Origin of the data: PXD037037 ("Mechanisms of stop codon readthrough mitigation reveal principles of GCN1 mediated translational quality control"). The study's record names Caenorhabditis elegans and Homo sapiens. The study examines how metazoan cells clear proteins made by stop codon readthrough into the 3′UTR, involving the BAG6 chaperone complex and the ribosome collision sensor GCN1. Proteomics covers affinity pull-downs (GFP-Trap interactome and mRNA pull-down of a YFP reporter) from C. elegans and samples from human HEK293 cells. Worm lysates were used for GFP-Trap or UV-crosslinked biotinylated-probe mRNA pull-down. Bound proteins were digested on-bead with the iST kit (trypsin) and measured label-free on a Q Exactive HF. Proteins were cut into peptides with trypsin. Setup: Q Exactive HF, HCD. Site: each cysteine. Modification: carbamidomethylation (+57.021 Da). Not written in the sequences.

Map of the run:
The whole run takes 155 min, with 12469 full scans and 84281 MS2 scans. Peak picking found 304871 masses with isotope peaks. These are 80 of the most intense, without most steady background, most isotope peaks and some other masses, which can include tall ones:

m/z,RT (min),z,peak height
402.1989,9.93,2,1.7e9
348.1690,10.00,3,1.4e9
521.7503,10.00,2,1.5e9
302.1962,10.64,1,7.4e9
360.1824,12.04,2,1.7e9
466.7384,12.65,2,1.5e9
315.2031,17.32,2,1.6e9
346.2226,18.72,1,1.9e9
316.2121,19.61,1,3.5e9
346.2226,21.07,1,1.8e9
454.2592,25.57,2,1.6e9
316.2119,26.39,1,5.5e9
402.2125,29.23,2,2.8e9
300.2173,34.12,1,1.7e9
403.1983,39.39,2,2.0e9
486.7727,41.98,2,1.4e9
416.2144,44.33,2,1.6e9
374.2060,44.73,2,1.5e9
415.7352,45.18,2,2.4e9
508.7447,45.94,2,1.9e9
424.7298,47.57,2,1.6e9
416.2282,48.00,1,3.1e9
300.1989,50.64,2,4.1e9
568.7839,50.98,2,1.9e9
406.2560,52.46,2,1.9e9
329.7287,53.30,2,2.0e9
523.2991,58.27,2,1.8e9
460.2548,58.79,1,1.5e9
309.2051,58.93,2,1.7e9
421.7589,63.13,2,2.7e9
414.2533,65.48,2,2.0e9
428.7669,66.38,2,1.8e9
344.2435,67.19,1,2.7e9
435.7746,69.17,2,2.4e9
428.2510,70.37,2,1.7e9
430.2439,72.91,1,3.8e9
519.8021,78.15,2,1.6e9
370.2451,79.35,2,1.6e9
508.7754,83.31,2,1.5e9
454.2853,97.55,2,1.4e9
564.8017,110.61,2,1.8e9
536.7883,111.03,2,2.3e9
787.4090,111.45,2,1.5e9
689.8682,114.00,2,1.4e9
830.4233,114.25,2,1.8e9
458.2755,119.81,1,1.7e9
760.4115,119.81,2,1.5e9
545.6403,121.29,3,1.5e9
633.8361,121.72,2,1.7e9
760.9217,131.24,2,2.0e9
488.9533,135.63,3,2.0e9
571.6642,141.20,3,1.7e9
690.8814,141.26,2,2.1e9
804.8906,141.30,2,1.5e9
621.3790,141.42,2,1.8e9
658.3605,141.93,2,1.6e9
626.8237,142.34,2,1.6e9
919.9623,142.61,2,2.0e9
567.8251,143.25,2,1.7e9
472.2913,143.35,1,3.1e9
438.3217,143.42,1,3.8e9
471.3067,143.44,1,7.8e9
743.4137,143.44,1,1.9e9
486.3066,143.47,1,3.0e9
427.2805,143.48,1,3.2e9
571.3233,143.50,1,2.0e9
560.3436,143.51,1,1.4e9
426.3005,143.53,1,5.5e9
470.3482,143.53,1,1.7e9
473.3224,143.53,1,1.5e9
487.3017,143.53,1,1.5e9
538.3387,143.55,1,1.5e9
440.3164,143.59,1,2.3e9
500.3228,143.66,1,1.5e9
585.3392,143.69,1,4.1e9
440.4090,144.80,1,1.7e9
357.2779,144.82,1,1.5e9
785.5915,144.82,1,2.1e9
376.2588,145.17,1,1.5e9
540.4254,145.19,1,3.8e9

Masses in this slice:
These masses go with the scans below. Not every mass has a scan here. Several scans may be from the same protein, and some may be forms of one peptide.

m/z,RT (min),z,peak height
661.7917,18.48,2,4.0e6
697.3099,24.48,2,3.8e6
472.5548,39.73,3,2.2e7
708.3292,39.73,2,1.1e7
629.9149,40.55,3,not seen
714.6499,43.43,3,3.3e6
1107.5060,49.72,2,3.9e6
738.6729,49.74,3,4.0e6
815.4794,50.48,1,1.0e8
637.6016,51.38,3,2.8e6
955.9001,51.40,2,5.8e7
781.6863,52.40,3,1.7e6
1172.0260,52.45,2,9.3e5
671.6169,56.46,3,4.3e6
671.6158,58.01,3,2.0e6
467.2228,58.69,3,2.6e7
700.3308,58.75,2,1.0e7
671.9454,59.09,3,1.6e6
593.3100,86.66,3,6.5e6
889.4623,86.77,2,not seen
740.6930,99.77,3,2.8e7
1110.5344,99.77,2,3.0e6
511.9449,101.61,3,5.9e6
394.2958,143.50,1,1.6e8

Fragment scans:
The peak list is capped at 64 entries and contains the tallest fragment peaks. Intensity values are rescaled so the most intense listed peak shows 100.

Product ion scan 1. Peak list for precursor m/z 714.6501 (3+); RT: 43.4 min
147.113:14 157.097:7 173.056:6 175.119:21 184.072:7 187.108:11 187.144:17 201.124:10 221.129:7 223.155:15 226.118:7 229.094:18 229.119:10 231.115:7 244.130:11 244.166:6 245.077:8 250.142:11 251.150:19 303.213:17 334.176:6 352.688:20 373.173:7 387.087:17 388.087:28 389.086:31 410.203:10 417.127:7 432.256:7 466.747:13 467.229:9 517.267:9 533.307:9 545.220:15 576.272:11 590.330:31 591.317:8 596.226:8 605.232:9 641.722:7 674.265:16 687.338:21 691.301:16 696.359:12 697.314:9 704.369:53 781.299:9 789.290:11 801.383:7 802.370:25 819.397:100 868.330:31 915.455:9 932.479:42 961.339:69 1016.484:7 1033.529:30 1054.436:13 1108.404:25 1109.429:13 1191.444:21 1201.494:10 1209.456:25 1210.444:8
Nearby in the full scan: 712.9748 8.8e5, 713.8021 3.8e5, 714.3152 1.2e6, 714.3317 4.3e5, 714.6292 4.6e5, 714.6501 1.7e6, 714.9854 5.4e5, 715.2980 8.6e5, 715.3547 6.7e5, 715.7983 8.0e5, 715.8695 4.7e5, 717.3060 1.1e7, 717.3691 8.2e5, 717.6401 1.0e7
Annotation:
- y1, 147.11
- internal GD, 173.06
- internal ID-CO, 201.12
- b2-H2O, 226.12
- internal ID, 229.12
- b2, 244.13
- internal DE, 245.08
- y2, 303.21
- y6^2+, 352.69
- b3, 373.17
- y7^2+, 410.20
- internal DEGD, 417.13
- y3, 432.26
- y8^2+, 466.75
- y9^2+, 517.27
- y4, 533.31
- b5, 545.22
- y5, 590.33
- b11-H2O^2+, 596.23
- b11^2+, 605.23
- b6, 674.27
- y6-NH3, 687.34
- y6, 704.37
- b7, 789.29
- y7-H2O, 801.38
- y7-NH3, 802.37
- y7, 819.40
- y8-NH3, 915.46
- y8, 932.48
- b9, 961.34
- y9, 1033.53
- b10, 1108.40
- b11-H2O, 1191.44
- b11, 1209.46
Leading candidate: KDEGDEDGDFTIDNGTERK picked at isotope +1
Match probability: 99%
Competing matches: none found
Source protein: Amiloride-sensitive sodium channel (del-6, Q8MPW0)

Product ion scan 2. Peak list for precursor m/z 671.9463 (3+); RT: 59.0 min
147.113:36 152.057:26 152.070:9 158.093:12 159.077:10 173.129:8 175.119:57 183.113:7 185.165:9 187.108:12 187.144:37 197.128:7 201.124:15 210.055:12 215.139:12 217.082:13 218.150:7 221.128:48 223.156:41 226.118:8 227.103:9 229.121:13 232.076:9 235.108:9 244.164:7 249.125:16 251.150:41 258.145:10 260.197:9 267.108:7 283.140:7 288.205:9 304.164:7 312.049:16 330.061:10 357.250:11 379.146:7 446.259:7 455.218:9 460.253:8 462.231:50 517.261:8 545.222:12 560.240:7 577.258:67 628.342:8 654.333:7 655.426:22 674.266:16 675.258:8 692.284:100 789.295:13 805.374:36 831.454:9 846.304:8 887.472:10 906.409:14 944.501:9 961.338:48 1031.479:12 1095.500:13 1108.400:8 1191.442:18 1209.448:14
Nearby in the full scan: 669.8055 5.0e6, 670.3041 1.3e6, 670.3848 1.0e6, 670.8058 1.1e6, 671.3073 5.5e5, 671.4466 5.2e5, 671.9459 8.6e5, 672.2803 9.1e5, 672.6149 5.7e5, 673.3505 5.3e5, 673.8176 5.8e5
Annotation:
- y1-NH3, 158.09
- internal GT, 159.08
- y1, 175.12
- internal TI-CO, 187.14
- internal TI-H2O, 197.13
- internal TI, 215.14
- internal FT-CO, 221.13
- b2-H2O, 226.12
- b2-NH3, 227.10
- internal FT, 249.13
- y2, 304.16
- y4, 462.23
- b5, 545.22
- y5-NH3, 560.24
- y5, 577.26
- b6, 674.27
- y6-NH3, 675.26
- y6, 692.28
- b7, 789.30
- y7, 805.37
- b8, 846.30
- y8, 906.41
- b9, 961.34
- b10, 1108.40
- b11-H2O, 1191.44
- b11, 1209.45
Leading candidate: KDEGDEDGDFTIDN[Deamidated]GTER
Match probability: 99%
Competing matches: none found
Source protein: Amiloride-sensitive sodium channel (del-6, Q8MPW0)

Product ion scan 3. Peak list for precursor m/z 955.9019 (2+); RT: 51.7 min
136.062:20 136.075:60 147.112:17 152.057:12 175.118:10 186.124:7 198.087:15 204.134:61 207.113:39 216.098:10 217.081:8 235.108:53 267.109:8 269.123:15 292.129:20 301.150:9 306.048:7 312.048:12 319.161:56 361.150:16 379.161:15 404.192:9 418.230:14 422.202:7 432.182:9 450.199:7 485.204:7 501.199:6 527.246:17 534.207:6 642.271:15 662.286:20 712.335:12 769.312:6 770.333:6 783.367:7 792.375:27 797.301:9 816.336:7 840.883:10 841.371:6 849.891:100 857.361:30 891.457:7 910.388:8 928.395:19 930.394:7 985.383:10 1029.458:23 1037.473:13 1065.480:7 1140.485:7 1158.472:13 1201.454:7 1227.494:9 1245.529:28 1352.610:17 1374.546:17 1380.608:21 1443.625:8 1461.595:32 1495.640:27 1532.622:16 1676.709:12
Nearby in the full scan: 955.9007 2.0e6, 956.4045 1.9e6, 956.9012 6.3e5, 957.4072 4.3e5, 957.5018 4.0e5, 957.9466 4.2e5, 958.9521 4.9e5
Annotation:
- Imm-Y, 136.08
- internal SQ-H2O, 198.09
- a2, 207.11
- internal SQ, 216.10
- internal SE, 217.08
- b2, 235.11
- internal HE, 267.11
- b3, 292.13
- b4-H2O, 361.15
- b4, 379.16
- a5, 422.20
- b5-H2O, 432.18
- b5, 450.20
- y4, 527.25
- y5, 642.27
- y6, 770.33
- y7, 857.36
- y8-H2O, 910.39
- y8, 928.40
- y9, 1029.46
- y10-H2O, 1140.49
- y10, 1158.47
- y11-H2O, 1227.49
- y11, 1245.53
- y12, 1374.55
- y13, 1461.60
- y14, 1532.62
- y16, 1676.71
Leading candidate: YAGSASESETASQDHEEL
Match probability: 99%
Competing matches: none found
Source protein: Protein disulfide-isomerase 1 (pdi-1, Q17967)

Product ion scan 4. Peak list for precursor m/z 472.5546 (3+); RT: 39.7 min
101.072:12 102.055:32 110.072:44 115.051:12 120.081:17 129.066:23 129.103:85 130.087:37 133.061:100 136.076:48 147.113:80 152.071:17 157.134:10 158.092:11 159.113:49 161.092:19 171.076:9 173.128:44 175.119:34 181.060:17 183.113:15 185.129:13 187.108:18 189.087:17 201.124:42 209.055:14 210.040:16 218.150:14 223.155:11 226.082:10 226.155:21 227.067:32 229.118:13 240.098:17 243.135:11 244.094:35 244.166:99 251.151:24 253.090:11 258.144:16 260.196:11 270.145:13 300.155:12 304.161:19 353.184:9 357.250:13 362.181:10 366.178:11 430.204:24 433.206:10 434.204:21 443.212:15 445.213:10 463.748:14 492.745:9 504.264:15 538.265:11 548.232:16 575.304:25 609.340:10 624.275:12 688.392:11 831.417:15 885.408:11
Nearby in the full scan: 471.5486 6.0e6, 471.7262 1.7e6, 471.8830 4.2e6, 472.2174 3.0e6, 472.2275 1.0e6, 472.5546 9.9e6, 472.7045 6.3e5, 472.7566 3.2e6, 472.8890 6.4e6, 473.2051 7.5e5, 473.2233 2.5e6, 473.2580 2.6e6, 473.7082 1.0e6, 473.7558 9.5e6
Annotation:
- Imm-Q, 101.07
- Imm-E, 102.06
- Imm-H, 110.07
- y1-H2O, 129.10
- y1-NH3, 130.09
- y1, 147.11
- b2-H2O, 226.08
- y2-H2O, 226.16
- b2-NH3, 227.07
- b2, 244.09
- y2, 244.17
- y3, 357.25
- internal HDI, 366.18
- y7-H2O^2+, 434.20
- y7^2+, 443.21
- y8^2+, 492.75
- y5, 609.34
- y7, 885.41
Leading candidate: DQTSVEM[Oxidation]HDIPK
Match probability: 99%
Competing matches: none found
Source protein: Amiloride-sensitive sodium channel (del-6, Q8MPW0)

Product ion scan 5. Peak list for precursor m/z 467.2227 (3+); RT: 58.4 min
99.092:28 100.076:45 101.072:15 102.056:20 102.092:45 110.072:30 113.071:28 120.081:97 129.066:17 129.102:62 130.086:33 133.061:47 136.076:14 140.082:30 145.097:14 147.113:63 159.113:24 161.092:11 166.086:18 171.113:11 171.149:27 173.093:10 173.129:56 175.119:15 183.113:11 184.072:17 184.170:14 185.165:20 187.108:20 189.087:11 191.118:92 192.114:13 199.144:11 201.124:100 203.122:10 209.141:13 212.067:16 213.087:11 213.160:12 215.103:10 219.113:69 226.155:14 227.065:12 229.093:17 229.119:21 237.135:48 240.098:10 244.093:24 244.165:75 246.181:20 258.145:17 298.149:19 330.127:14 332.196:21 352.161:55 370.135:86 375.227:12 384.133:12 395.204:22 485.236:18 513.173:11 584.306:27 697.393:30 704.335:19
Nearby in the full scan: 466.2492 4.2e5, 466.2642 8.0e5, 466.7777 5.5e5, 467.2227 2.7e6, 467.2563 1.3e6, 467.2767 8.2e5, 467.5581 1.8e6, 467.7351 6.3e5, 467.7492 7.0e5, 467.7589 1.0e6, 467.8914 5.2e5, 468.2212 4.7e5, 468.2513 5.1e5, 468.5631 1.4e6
Against scan 4, the neutral mass is about 16.00 Da lighter. Shared peaks include scan 4's b2, y1 and y2.
Annotation:
- Imm-Q, 101.07
- Imm-E, 102.06
- Imm-H, 110.07
- y1-H2O, 129.10
- y1-NH3, 130.09
- y1, 147.11
- y2-H2O, 226.16
- b2-NH3, 227.07
- b2, 244.09
- y2, 244.17
Leading candidate: DQTSVEMHDIPK
Match probability: 90%
Competing matches: none found
Source protein: Amiloride-sensitive sodium channel (del-6, Q8MPW0)

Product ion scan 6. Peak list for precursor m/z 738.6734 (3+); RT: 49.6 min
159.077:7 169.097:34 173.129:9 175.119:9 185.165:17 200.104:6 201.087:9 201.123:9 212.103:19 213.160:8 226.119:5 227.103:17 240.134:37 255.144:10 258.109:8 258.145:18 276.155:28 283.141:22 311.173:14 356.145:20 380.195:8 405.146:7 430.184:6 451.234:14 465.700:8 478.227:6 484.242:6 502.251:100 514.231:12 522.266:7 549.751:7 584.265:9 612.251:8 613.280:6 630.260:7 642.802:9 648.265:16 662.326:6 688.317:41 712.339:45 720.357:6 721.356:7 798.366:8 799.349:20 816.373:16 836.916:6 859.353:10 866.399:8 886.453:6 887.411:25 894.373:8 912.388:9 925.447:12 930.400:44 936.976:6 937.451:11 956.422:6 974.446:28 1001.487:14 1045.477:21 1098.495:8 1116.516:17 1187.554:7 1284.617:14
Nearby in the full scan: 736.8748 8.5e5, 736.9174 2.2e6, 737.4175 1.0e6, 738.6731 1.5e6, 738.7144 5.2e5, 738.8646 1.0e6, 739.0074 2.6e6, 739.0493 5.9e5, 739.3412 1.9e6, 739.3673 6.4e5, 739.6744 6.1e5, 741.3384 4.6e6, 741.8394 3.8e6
Annotation:
- internal AS, 159.08
- internal PA, 169.10
- internal AQ, 200.10
- internal PGG, 212.10
- internal GPA, 226.12
- internal EP, 227.10
- internal APA, 240.13
- b3-H2O, 258.11
- y2-H2O, 258.15
- y2, 276.16
- internal APGG, 283.14
- internal APAA, 311.17
- internal EPE, 356.15
- internal PAPGG, 380.20
- b4-H2O, 405.15
- internal PAPGGA, 451.23
- y4-H2O, 484.24
- y4, 502.25
- y11-H2O^2+, 549.75
- b7-CH4SO, 584.27
- y5-H2O, 613.28
- b7-H2O, 630.26
- y13^2+, 642.80
- b7, 648.27
- y6, 688.32
- y7-H2O, 798.37
- y7-NH3, 799.35
- y7, 816.37
- b10, 859.35
- b11-CH4SO, 866.40
- y8, 887.41
- b11-H2O, 912.39
- b11, 930.40
- y9-H2O, 956.42
- y9, 974.45
- y10, 1045.48
- b13, 1098.50
- y11, 1116.52
- y12, 1187.55
- y13, 1284.62
Leading candidate: SSTM[Oxidation]GPAPGGAPAAASAQGEPEEK
Match probability: 99%
Competing matches: none found
Source protein: Uncharacterized protein (C32E8.4, P91126)

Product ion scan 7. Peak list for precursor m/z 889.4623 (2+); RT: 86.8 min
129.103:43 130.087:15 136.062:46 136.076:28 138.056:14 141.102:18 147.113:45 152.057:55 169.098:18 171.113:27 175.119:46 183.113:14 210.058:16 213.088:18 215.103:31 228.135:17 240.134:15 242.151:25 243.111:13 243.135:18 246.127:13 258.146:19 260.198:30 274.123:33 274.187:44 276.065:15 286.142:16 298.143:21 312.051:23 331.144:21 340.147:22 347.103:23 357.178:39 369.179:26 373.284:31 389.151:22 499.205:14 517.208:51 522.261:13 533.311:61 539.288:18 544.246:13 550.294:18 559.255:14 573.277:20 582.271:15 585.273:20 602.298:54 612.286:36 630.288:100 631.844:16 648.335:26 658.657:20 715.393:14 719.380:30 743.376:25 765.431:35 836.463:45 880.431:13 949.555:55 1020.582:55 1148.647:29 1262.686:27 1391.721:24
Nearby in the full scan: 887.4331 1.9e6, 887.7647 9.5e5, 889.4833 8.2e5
Annotation:
- y1, 175.12
- b2, 215.10
- a3, 258.15
- y2, 274.19
- b3, 286.14
- b4-H2O, 369.18
- y4, 550.29
- y11^2+, 631.84
- y6, 765.43
- y7, 836.46
- y8, 949.56
- y9, 1020.58
- y10, 1148.65
- y11, 1262.69
- y12, 1391.72
Leading candidate: VDATENQALASKFEVR
Match probability: 99%
Competing matches: none found
Source protein: Protein disulfide-isomerase 1 (pdi-1, Q17967)

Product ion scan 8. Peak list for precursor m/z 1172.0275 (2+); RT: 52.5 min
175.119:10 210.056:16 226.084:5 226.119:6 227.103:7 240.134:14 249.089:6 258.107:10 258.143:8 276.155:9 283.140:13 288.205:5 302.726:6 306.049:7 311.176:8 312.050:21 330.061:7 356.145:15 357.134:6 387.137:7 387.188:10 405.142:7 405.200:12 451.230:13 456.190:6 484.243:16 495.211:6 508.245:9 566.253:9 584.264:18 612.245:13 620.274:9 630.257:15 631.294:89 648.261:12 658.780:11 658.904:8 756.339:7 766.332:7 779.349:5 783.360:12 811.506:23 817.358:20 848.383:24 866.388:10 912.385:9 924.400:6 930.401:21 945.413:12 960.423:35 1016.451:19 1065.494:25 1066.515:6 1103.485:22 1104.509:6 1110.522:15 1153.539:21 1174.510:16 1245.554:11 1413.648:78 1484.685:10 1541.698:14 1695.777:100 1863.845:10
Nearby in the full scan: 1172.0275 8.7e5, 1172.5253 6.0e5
Against scan 6, the neutral mass is about 129.04 Da heavier. Recurring here: that scan's b7 and b11. Moved by the same mass: that scan's y2 to 405.20 (y3 here), y4 to 631.29 (y5 here), y6 to 817.36 (y7 here), y7 to 945.41 (y8 here), y8 to 1016.45 (y9 here).
Annotation:
- internal GPA, 226.12
- internal EP, 227.10
- internal APA, 240.13
- internal TM[Oxidation], 249.09
- b3-H2O, 258.11
- y2-H2O, 258.14
- y2, 276.16
- internal APGG, 283.14
- internal EPE, 356.15
- y3-H2O, 387.19
- b4-H2O, 405.14
- y3, 405.20
- internal PAPGGA, 451.23
- b7-CH4SO, 584.26
- a7, 620.27
- b7-H2O, 630.26
- y5, 631.29
- b7, 648.26
- y7, 817.36
- y18^2+, 848.38
- b11-H2O, 912.39
- b11, 930.40
- y8, 945.41
- y9, 1016.45
- y10, 1103.49
- y11, 1174.51
- y12, 1245.55
- y14, 1413.65
- y15, 1484.69
- y16, 1541.70
- y18, 1695.78
- y20, 1863.85
Leading candidate: SSTM[Oxidation]GPAPGGAPAAASAQGEPEEKE
Match probability: 99%
Competing matches: none found
Source protein: Uncharacterized protein (C32E8.4, P91126)

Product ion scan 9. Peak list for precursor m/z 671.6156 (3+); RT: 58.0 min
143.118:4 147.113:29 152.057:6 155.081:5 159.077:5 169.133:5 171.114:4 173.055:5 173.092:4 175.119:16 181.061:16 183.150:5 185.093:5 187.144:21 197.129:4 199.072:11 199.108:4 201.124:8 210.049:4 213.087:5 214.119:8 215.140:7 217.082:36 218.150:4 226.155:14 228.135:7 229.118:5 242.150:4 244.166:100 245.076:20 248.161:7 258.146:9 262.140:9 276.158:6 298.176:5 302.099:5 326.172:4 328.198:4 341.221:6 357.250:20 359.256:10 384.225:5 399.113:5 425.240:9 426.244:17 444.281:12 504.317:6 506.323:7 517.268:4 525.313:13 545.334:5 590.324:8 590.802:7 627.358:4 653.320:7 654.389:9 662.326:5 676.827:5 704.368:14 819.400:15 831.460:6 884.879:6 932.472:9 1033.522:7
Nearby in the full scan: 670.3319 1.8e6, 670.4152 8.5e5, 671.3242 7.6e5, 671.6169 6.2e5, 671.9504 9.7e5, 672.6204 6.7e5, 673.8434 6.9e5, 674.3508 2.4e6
Annotation:
- y1, 147.11
- a2, 217.08
- b2, 245.08
- b3, 302.10
- b4-H2O, 399.11
- y9^2+, 517.27
- y5, 590.32
- y10^2+, 590.80
- y12^2+, 676.83
- y6, 704.37
- y7, 819.40
- y16^2+, 884.88
- y8, 932.47
- y9, 1033.52
Leading candidate: DEGDEDGDFTIDNGTERK
Match probability: 98%
Competing matches: none found
Source protein: Amiloride-sensitive sodium channel (del-6, Q8MPW0)

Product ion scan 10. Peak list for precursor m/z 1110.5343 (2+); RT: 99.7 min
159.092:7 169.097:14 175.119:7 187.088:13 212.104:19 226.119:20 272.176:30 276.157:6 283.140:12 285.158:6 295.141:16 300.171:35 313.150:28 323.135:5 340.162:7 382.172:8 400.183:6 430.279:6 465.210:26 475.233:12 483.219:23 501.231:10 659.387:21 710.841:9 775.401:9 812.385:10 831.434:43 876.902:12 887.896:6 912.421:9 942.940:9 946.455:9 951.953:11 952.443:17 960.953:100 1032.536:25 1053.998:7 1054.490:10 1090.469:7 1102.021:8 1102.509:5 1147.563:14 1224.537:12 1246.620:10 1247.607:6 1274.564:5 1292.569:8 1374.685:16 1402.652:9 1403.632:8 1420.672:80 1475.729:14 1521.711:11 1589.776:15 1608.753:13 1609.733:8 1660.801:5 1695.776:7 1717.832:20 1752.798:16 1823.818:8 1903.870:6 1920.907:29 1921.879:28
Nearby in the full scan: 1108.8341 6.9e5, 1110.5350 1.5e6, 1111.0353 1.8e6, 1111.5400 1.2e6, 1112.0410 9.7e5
Annotation:
- Imm-W, 159.09
- internal PA, 169.10
- internal PAG, 226.12
- a2, 272.18
- y2, 276.16
- b2, 300.17
- internal PAGS, 313.15
- internal PAGSS, 400.18
- internal PAGSST, 501.23
- y5, 659.39
- y12^2+, 710.84
- y7, 831.43
- y16^2+, 876.90
- y17^2+, 912.42
- y8, 946.46
- y18-H2O^2+, 951.95
- y18-NH3^2+, 952.44
- y18^2+, 960.95
- y19^2+, 1054.00
- prec-NH3^2+, 1102.02
- y10, 1224.54
- y12-H2O, 1402.65
- y12-NH3, 1403.63
- y12, 1420.67
- y13, 1521.71
- y14, 1608.75
- y15, 1695.78
- y16, 1752.80
- y17, 1823.82
- y18-NH3, 1903.87
- y18, 1920.91
Leading candidate: LWPAGSSTPVDYDGDRNLEK
Match probability: 99%
Competing matches: none found
Source protein: Protein disulfide-isomerase 1 (pdi-1, Q17967)

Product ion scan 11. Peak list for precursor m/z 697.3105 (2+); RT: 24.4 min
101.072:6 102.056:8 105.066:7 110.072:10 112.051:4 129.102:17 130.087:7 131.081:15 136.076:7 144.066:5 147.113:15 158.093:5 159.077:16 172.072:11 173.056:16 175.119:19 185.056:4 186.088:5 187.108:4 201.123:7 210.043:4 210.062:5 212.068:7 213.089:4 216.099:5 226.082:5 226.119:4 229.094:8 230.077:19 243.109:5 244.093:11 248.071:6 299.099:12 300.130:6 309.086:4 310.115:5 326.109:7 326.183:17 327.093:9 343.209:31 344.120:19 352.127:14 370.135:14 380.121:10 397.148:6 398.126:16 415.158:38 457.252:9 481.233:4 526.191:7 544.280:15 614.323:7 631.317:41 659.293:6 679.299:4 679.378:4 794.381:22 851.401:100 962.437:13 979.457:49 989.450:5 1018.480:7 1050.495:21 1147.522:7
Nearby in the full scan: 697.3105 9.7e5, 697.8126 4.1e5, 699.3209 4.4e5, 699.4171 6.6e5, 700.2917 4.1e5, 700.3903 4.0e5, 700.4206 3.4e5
Annotation:
- Imm-Q, 101.07
- Imm-Y, 136.08
- internal NA-CO, 158.09
- internal GN, 172.07
- b2, 173.06
- internal NA, 186.09
- b3-H2O, 212.07
- internal GGN, 229.09
- b3, 230.08
- internal GNA, 243.11
- internal GGNA, 300.13
- b4-H2O, 326.11
- y3-NH3, 326.18
- b4-NH3, 327.09
- y3, 343.21
- b4, 344.12
- b5-H2O, 397.15
- b5, 415.16
- y4, 457.25
- y9-H2O^2+, 481.23
- b6-NH3, 526.19
- y5, 544.28
- y6, 631.32
- y7, 794.38
- y8, 851.40
- y9-NH3, 962.44
- y9, 979.46
- y10, 1050.50
- y11-NH3, 1147.52
Leading candidate: DGGNAQGYSSNPRA
Match probability: 99%
Competing matches: none found
Source protein: Amiloride-sensitive sodium channel (del-6, Q8MPW0)

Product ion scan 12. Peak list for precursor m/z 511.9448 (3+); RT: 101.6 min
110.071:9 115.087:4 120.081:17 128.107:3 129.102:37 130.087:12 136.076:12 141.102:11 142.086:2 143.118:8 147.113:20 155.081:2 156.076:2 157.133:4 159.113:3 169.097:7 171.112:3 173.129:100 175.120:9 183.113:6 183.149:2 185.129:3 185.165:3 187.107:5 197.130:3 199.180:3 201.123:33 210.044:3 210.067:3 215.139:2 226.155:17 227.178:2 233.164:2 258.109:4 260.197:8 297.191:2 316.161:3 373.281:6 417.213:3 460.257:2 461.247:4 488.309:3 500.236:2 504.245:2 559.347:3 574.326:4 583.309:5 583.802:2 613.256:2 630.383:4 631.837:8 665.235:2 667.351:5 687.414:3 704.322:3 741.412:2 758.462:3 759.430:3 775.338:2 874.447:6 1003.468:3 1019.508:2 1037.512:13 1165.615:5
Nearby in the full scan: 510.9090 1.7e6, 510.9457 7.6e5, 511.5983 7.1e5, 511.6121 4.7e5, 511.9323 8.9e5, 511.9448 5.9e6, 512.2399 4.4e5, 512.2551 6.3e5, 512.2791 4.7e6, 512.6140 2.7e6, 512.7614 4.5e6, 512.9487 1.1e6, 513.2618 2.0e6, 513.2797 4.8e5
Annotation:
- y1-H2O, 129.10
- y1-NH3, 130.09
- Imm-Y, 136.08
- internal AP-CO, 141.10
- y1, 147.11
- internal LA-CO, 157.13
- internal AP, 169.10
- a2, 173.13
- b2-H2O, 183.11
- internal LA, 185.13
- b2, 201.12
- internal PK, 226.16
- internal AAD, 258.11
- y2, 260.20
- internal APK, 297.19
- y3, 373.28
- internal APKY, 460.26
- y4, 488.31
- internal PKYD, 504.25
- y5, 559.35
- y10^2+, 583.31
- y6, 630.38
- y11^2+, 631.84
- y12^2+, 667.35
- internal PKYDEA, 704.32
- y7-H2O, 741.41
- y7, 759.43
- y8, 874.45
- y9-H2O, 1019.51
- y9, 1037.51
- y10, 1165.62
Leading candidate: SLAPKYDEAADLLK
Match probability: 99%
Competing matches: none found
Source protein: Protein disulfide-isomerase 1 (pdi-1, Q17967)

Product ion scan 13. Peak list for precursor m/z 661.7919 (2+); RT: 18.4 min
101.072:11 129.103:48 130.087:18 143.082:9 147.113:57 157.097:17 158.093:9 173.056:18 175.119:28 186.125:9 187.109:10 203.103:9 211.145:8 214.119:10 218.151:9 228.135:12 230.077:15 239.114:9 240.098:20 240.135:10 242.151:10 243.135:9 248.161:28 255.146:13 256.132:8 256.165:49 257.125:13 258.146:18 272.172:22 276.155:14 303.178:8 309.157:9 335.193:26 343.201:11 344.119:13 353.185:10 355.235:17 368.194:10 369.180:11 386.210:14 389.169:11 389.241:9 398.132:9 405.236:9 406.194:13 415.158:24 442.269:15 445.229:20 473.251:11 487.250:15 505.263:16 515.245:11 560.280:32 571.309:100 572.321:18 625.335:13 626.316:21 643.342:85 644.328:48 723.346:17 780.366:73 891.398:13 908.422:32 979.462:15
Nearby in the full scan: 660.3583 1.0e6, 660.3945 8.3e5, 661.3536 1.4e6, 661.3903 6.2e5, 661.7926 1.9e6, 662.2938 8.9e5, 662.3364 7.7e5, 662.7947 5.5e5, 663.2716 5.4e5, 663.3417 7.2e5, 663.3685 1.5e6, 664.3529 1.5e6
Relative to scan 11, this peptide measures about 71.04 Da lighter. Recurring here: that scan's b2, b3, b4 and b5. Moved by the same mass: scan 11's y3 to 272.17 (y2 here), y5 to 473.25 (y4 here), y6 to 560.28 (y5 here), y7 to 723.35 (y6 here), y8 to 780.37 (y7 here).
Annotation:
- Imm-Q, 101.07
- y1-NH3, 158.09
- b2, 173.06
- y1, 175.12
- b3, 230.08
- y2-NH3, 255.15
- internal AQG, 257.13
- y2, 272.17
- b4, 344.12
- b5-NH3, 398.13
- b5, 415.16
- y4, 473.25
- y5, 560.28
- y6, 723.35
- y7, 780.37
- y8-NH3, 891.40
- y8, 908.42
- y9, 979.46
Leading candidate: DGGNAQGYSSNPR
Match probability: 99%
Competing matches: none found
Source protein: Amiloride-sensitive sodium channel (del-6, Q8MPW0)

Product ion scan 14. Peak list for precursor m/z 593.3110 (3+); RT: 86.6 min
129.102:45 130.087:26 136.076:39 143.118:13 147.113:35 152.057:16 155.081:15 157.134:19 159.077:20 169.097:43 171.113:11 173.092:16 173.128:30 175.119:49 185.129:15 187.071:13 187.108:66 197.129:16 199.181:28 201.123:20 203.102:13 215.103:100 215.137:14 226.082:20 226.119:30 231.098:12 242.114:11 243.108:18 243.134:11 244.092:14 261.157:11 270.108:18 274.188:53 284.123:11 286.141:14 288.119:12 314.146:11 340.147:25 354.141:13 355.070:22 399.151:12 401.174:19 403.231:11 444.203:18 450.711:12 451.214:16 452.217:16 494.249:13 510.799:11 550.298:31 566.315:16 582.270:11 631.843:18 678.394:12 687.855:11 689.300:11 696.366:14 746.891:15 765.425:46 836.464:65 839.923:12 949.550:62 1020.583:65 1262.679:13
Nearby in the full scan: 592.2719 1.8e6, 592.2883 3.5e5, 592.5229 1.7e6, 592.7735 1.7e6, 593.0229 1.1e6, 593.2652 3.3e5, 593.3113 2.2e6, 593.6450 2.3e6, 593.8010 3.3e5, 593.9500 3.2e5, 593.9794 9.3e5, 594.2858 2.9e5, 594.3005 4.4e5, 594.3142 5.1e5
Same neutral mass as scan 7, in a different charge state and at about the same time. Recurring here: scan 7's y2, y4, y6, y7, y8, y9, y11 and y11^2+.
Annotation:
- internal AT-H2O, 155.08
- internal AL-CO, 157.13
- internal AS, 159.08
- internal AT, 173.09
- y1, 175.12
- internal AL, 185.13
- internal DA, 187.07
- a2, 187.11
- internal TE-CO, 203.10
- b2, 215.10
- internal EN-H2O, 226.08
- internal TE, 231.10
- internal NQ, 243.11
- internal EN, 244.09
- internal DAT-H2O, 270.11
- y2, 274.19
- b3, 286.14
- internal DAT, 288.12
- internal NQA, 314.15
- y3, 403.23
- y9^2+, 510.80
- y4, 550.30
- y10-NH3^2+, 566.32
- y11^2+, 631.84
- y5, 678.39
- y12-NH3^2+, 687.86
- y12^2+, 696.37
- y13^2+, 746.89
- y6, 765.43
- y7, 836.46
- y15^2+, 839.92
- y8, 949.55
- y9, 1020.58
- y11, 1262.68
Leading candidate: VDATENQALASKFEVR
Match probability: 99%
Competing matches: none found
Source protein: Protein disulfide-isomerase 1 (pdi-1, Q17967)

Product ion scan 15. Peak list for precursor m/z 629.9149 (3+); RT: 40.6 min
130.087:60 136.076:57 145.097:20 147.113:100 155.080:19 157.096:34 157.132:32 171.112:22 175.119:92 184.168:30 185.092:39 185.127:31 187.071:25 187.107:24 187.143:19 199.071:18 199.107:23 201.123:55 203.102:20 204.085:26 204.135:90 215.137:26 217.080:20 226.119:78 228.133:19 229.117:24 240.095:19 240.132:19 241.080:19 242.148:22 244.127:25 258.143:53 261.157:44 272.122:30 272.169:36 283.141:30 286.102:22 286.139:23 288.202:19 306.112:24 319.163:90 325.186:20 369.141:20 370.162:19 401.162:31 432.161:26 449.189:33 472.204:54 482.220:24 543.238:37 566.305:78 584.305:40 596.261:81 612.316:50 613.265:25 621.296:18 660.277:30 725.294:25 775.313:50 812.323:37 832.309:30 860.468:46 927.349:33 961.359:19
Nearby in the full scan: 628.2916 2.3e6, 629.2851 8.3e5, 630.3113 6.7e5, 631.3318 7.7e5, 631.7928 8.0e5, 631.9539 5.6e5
Annotation:
- y1, 175.12
- b3, 432.16
- y3, 449.19
- y4, 596.26
- b5, 660.28
- y5, 725.29
- b6, 775.31
- y6, 812.32
- b7, 832.31
- y7, 927.35
- b8, 961.36
Leading candidate: CRDVEDGEDSEFNCR
Match probability: 99%
Competing matches: none found
Source protein: Amiloride-sensitive sodium channel (del-6, Q8MPW0)

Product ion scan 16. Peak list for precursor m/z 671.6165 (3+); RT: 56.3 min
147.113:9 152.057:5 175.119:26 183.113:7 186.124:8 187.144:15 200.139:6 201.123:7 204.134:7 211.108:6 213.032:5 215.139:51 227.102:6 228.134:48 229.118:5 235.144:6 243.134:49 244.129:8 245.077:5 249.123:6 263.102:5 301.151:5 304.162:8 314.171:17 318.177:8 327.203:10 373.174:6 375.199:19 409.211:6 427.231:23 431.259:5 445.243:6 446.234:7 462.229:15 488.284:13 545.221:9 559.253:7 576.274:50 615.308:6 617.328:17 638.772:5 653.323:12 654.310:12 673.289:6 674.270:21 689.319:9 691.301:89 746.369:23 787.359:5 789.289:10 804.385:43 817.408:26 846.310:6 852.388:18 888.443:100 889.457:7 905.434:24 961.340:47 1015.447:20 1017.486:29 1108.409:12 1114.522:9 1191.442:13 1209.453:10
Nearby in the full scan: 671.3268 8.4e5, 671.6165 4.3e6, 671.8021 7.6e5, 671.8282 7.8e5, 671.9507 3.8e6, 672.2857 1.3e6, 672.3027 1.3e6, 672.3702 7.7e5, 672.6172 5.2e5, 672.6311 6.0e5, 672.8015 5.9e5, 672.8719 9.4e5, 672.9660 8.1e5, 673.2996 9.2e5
Against scan 2, the neutral mass is about 0.99 Da lighter. Shared peaks include that scan's b7, b8, b9, b10, b11, y1, y2 and y4. Shifted by that mass: scan 2's y5 to 576.27, y6 to 691.30, y7 to 804.39, y8 to 905.43.
Annotation:
- y1, 175.12
- b2-NH3, 227.10
- b2, 244.13
- y2, 304.16
- b3, 373.17
- y4, 462.23
- b5, 545.22
- y5-NH3, 559.25
- y5, 576.27
- y6-H2O, 673.29
- b6, 674.27
- y6, 691.30
- y7-NH3, 787.36
- b7, 789.29
- y7, 804.39
- b8, 846.31
- y8, 905.43
- b9, 961.34
- b10, 1108.41
- b11-H2O, 1191.44
- b11, 1209.45
Leading candidate: KDEGDEDGDFTIDNGTER
Match probability: 99%
Competing matches: none found
Source protein: Amiloride-sensitive sodium channel (del-6, Q8MPW0)

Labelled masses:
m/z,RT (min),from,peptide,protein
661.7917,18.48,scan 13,DGGNAQGYSSNPR,del-6
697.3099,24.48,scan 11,DGGNAQGYSSNPRA,del-6
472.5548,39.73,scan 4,DQTSVEM[Oxidation]HDIPK,del-6
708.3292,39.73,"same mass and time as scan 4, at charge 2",DQTSVEM[Oxidation]HDIPK,del-6
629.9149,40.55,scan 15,CRDVEDGEDSEFNCR,del-6
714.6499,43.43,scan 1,KDEGDEDGDFTIDNGTERK picked at isotope +1,del-6
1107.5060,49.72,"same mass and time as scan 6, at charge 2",SSTM[Oxidation]GPAPGGAPAAASAQGEPEEK,C32E8.4
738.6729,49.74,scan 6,SSTM[Oxidation]GPAPGGAPAAASAQGEPEEK,C32E8.4
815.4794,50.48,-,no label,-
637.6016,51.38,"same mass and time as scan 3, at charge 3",YAGSASESETASQDHEEL,pdi-1
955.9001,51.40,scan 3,YAGSASESETASQDHEEL,pdi-1
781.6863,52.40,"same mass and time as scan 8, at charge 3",SSTM[Oxidation]GPAPGGAPAAASAQGEPEEKE,C32E8.4
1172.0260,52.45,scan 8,SSTM[Oxidation]GPAPGGAPAAASAQGEPEEKE,C32E8.4
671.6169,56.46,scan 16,KDEGDEDGDFTIDNGTER,del-6
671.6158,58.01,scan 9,DEGDEDGDFTIDNGTERK,del-6
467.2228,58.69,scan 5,DQTSVEMHDIPK,del-6
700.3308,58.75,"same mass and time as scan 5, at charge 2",DQTSVEMHDIPK,del-6
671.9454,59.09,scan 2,KDEGDEDGDFTIDN[Deamidated]GTER,del-6
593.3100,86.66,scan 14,VDATENQALASKFEVR,pdi-1
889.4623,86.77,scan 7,VDATENQALASKFEVR,pdi-1
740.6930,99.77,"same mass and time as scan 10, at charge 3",LWPAGSSTPVDYDGDRNLEK,pdi-1
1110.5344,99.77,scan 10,LWPAGSSTPVDYDGDRNLEK,pdi-1
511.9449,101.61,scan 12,SLAPKYDEAADLLK,pdi-1
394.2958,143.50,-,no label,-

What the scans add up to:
- Scans 1, 2, 4, 5, 9, 11, 13, 15 and 16: 7 peptides of Amiloride-sensitive sodium channel (del-6, Q8MPW0). These scans cover residues 7-18, 338-352, 508-526 and 564-577 of its 577 residues.
- Scans 3, 7, 10, 12 and 14: 4 peptides of Protein disulfide-isomerase 1 (pdi-1, Q17967). These scans cover residues 57-70, 81-96, 441-460 and 468-485 of its 485 residues.
- Scans 6 and 8: 2 peptides of Uncharacterized protein (C32E8.4, P91126). These scans cover residues 36-60 of its 60 residues.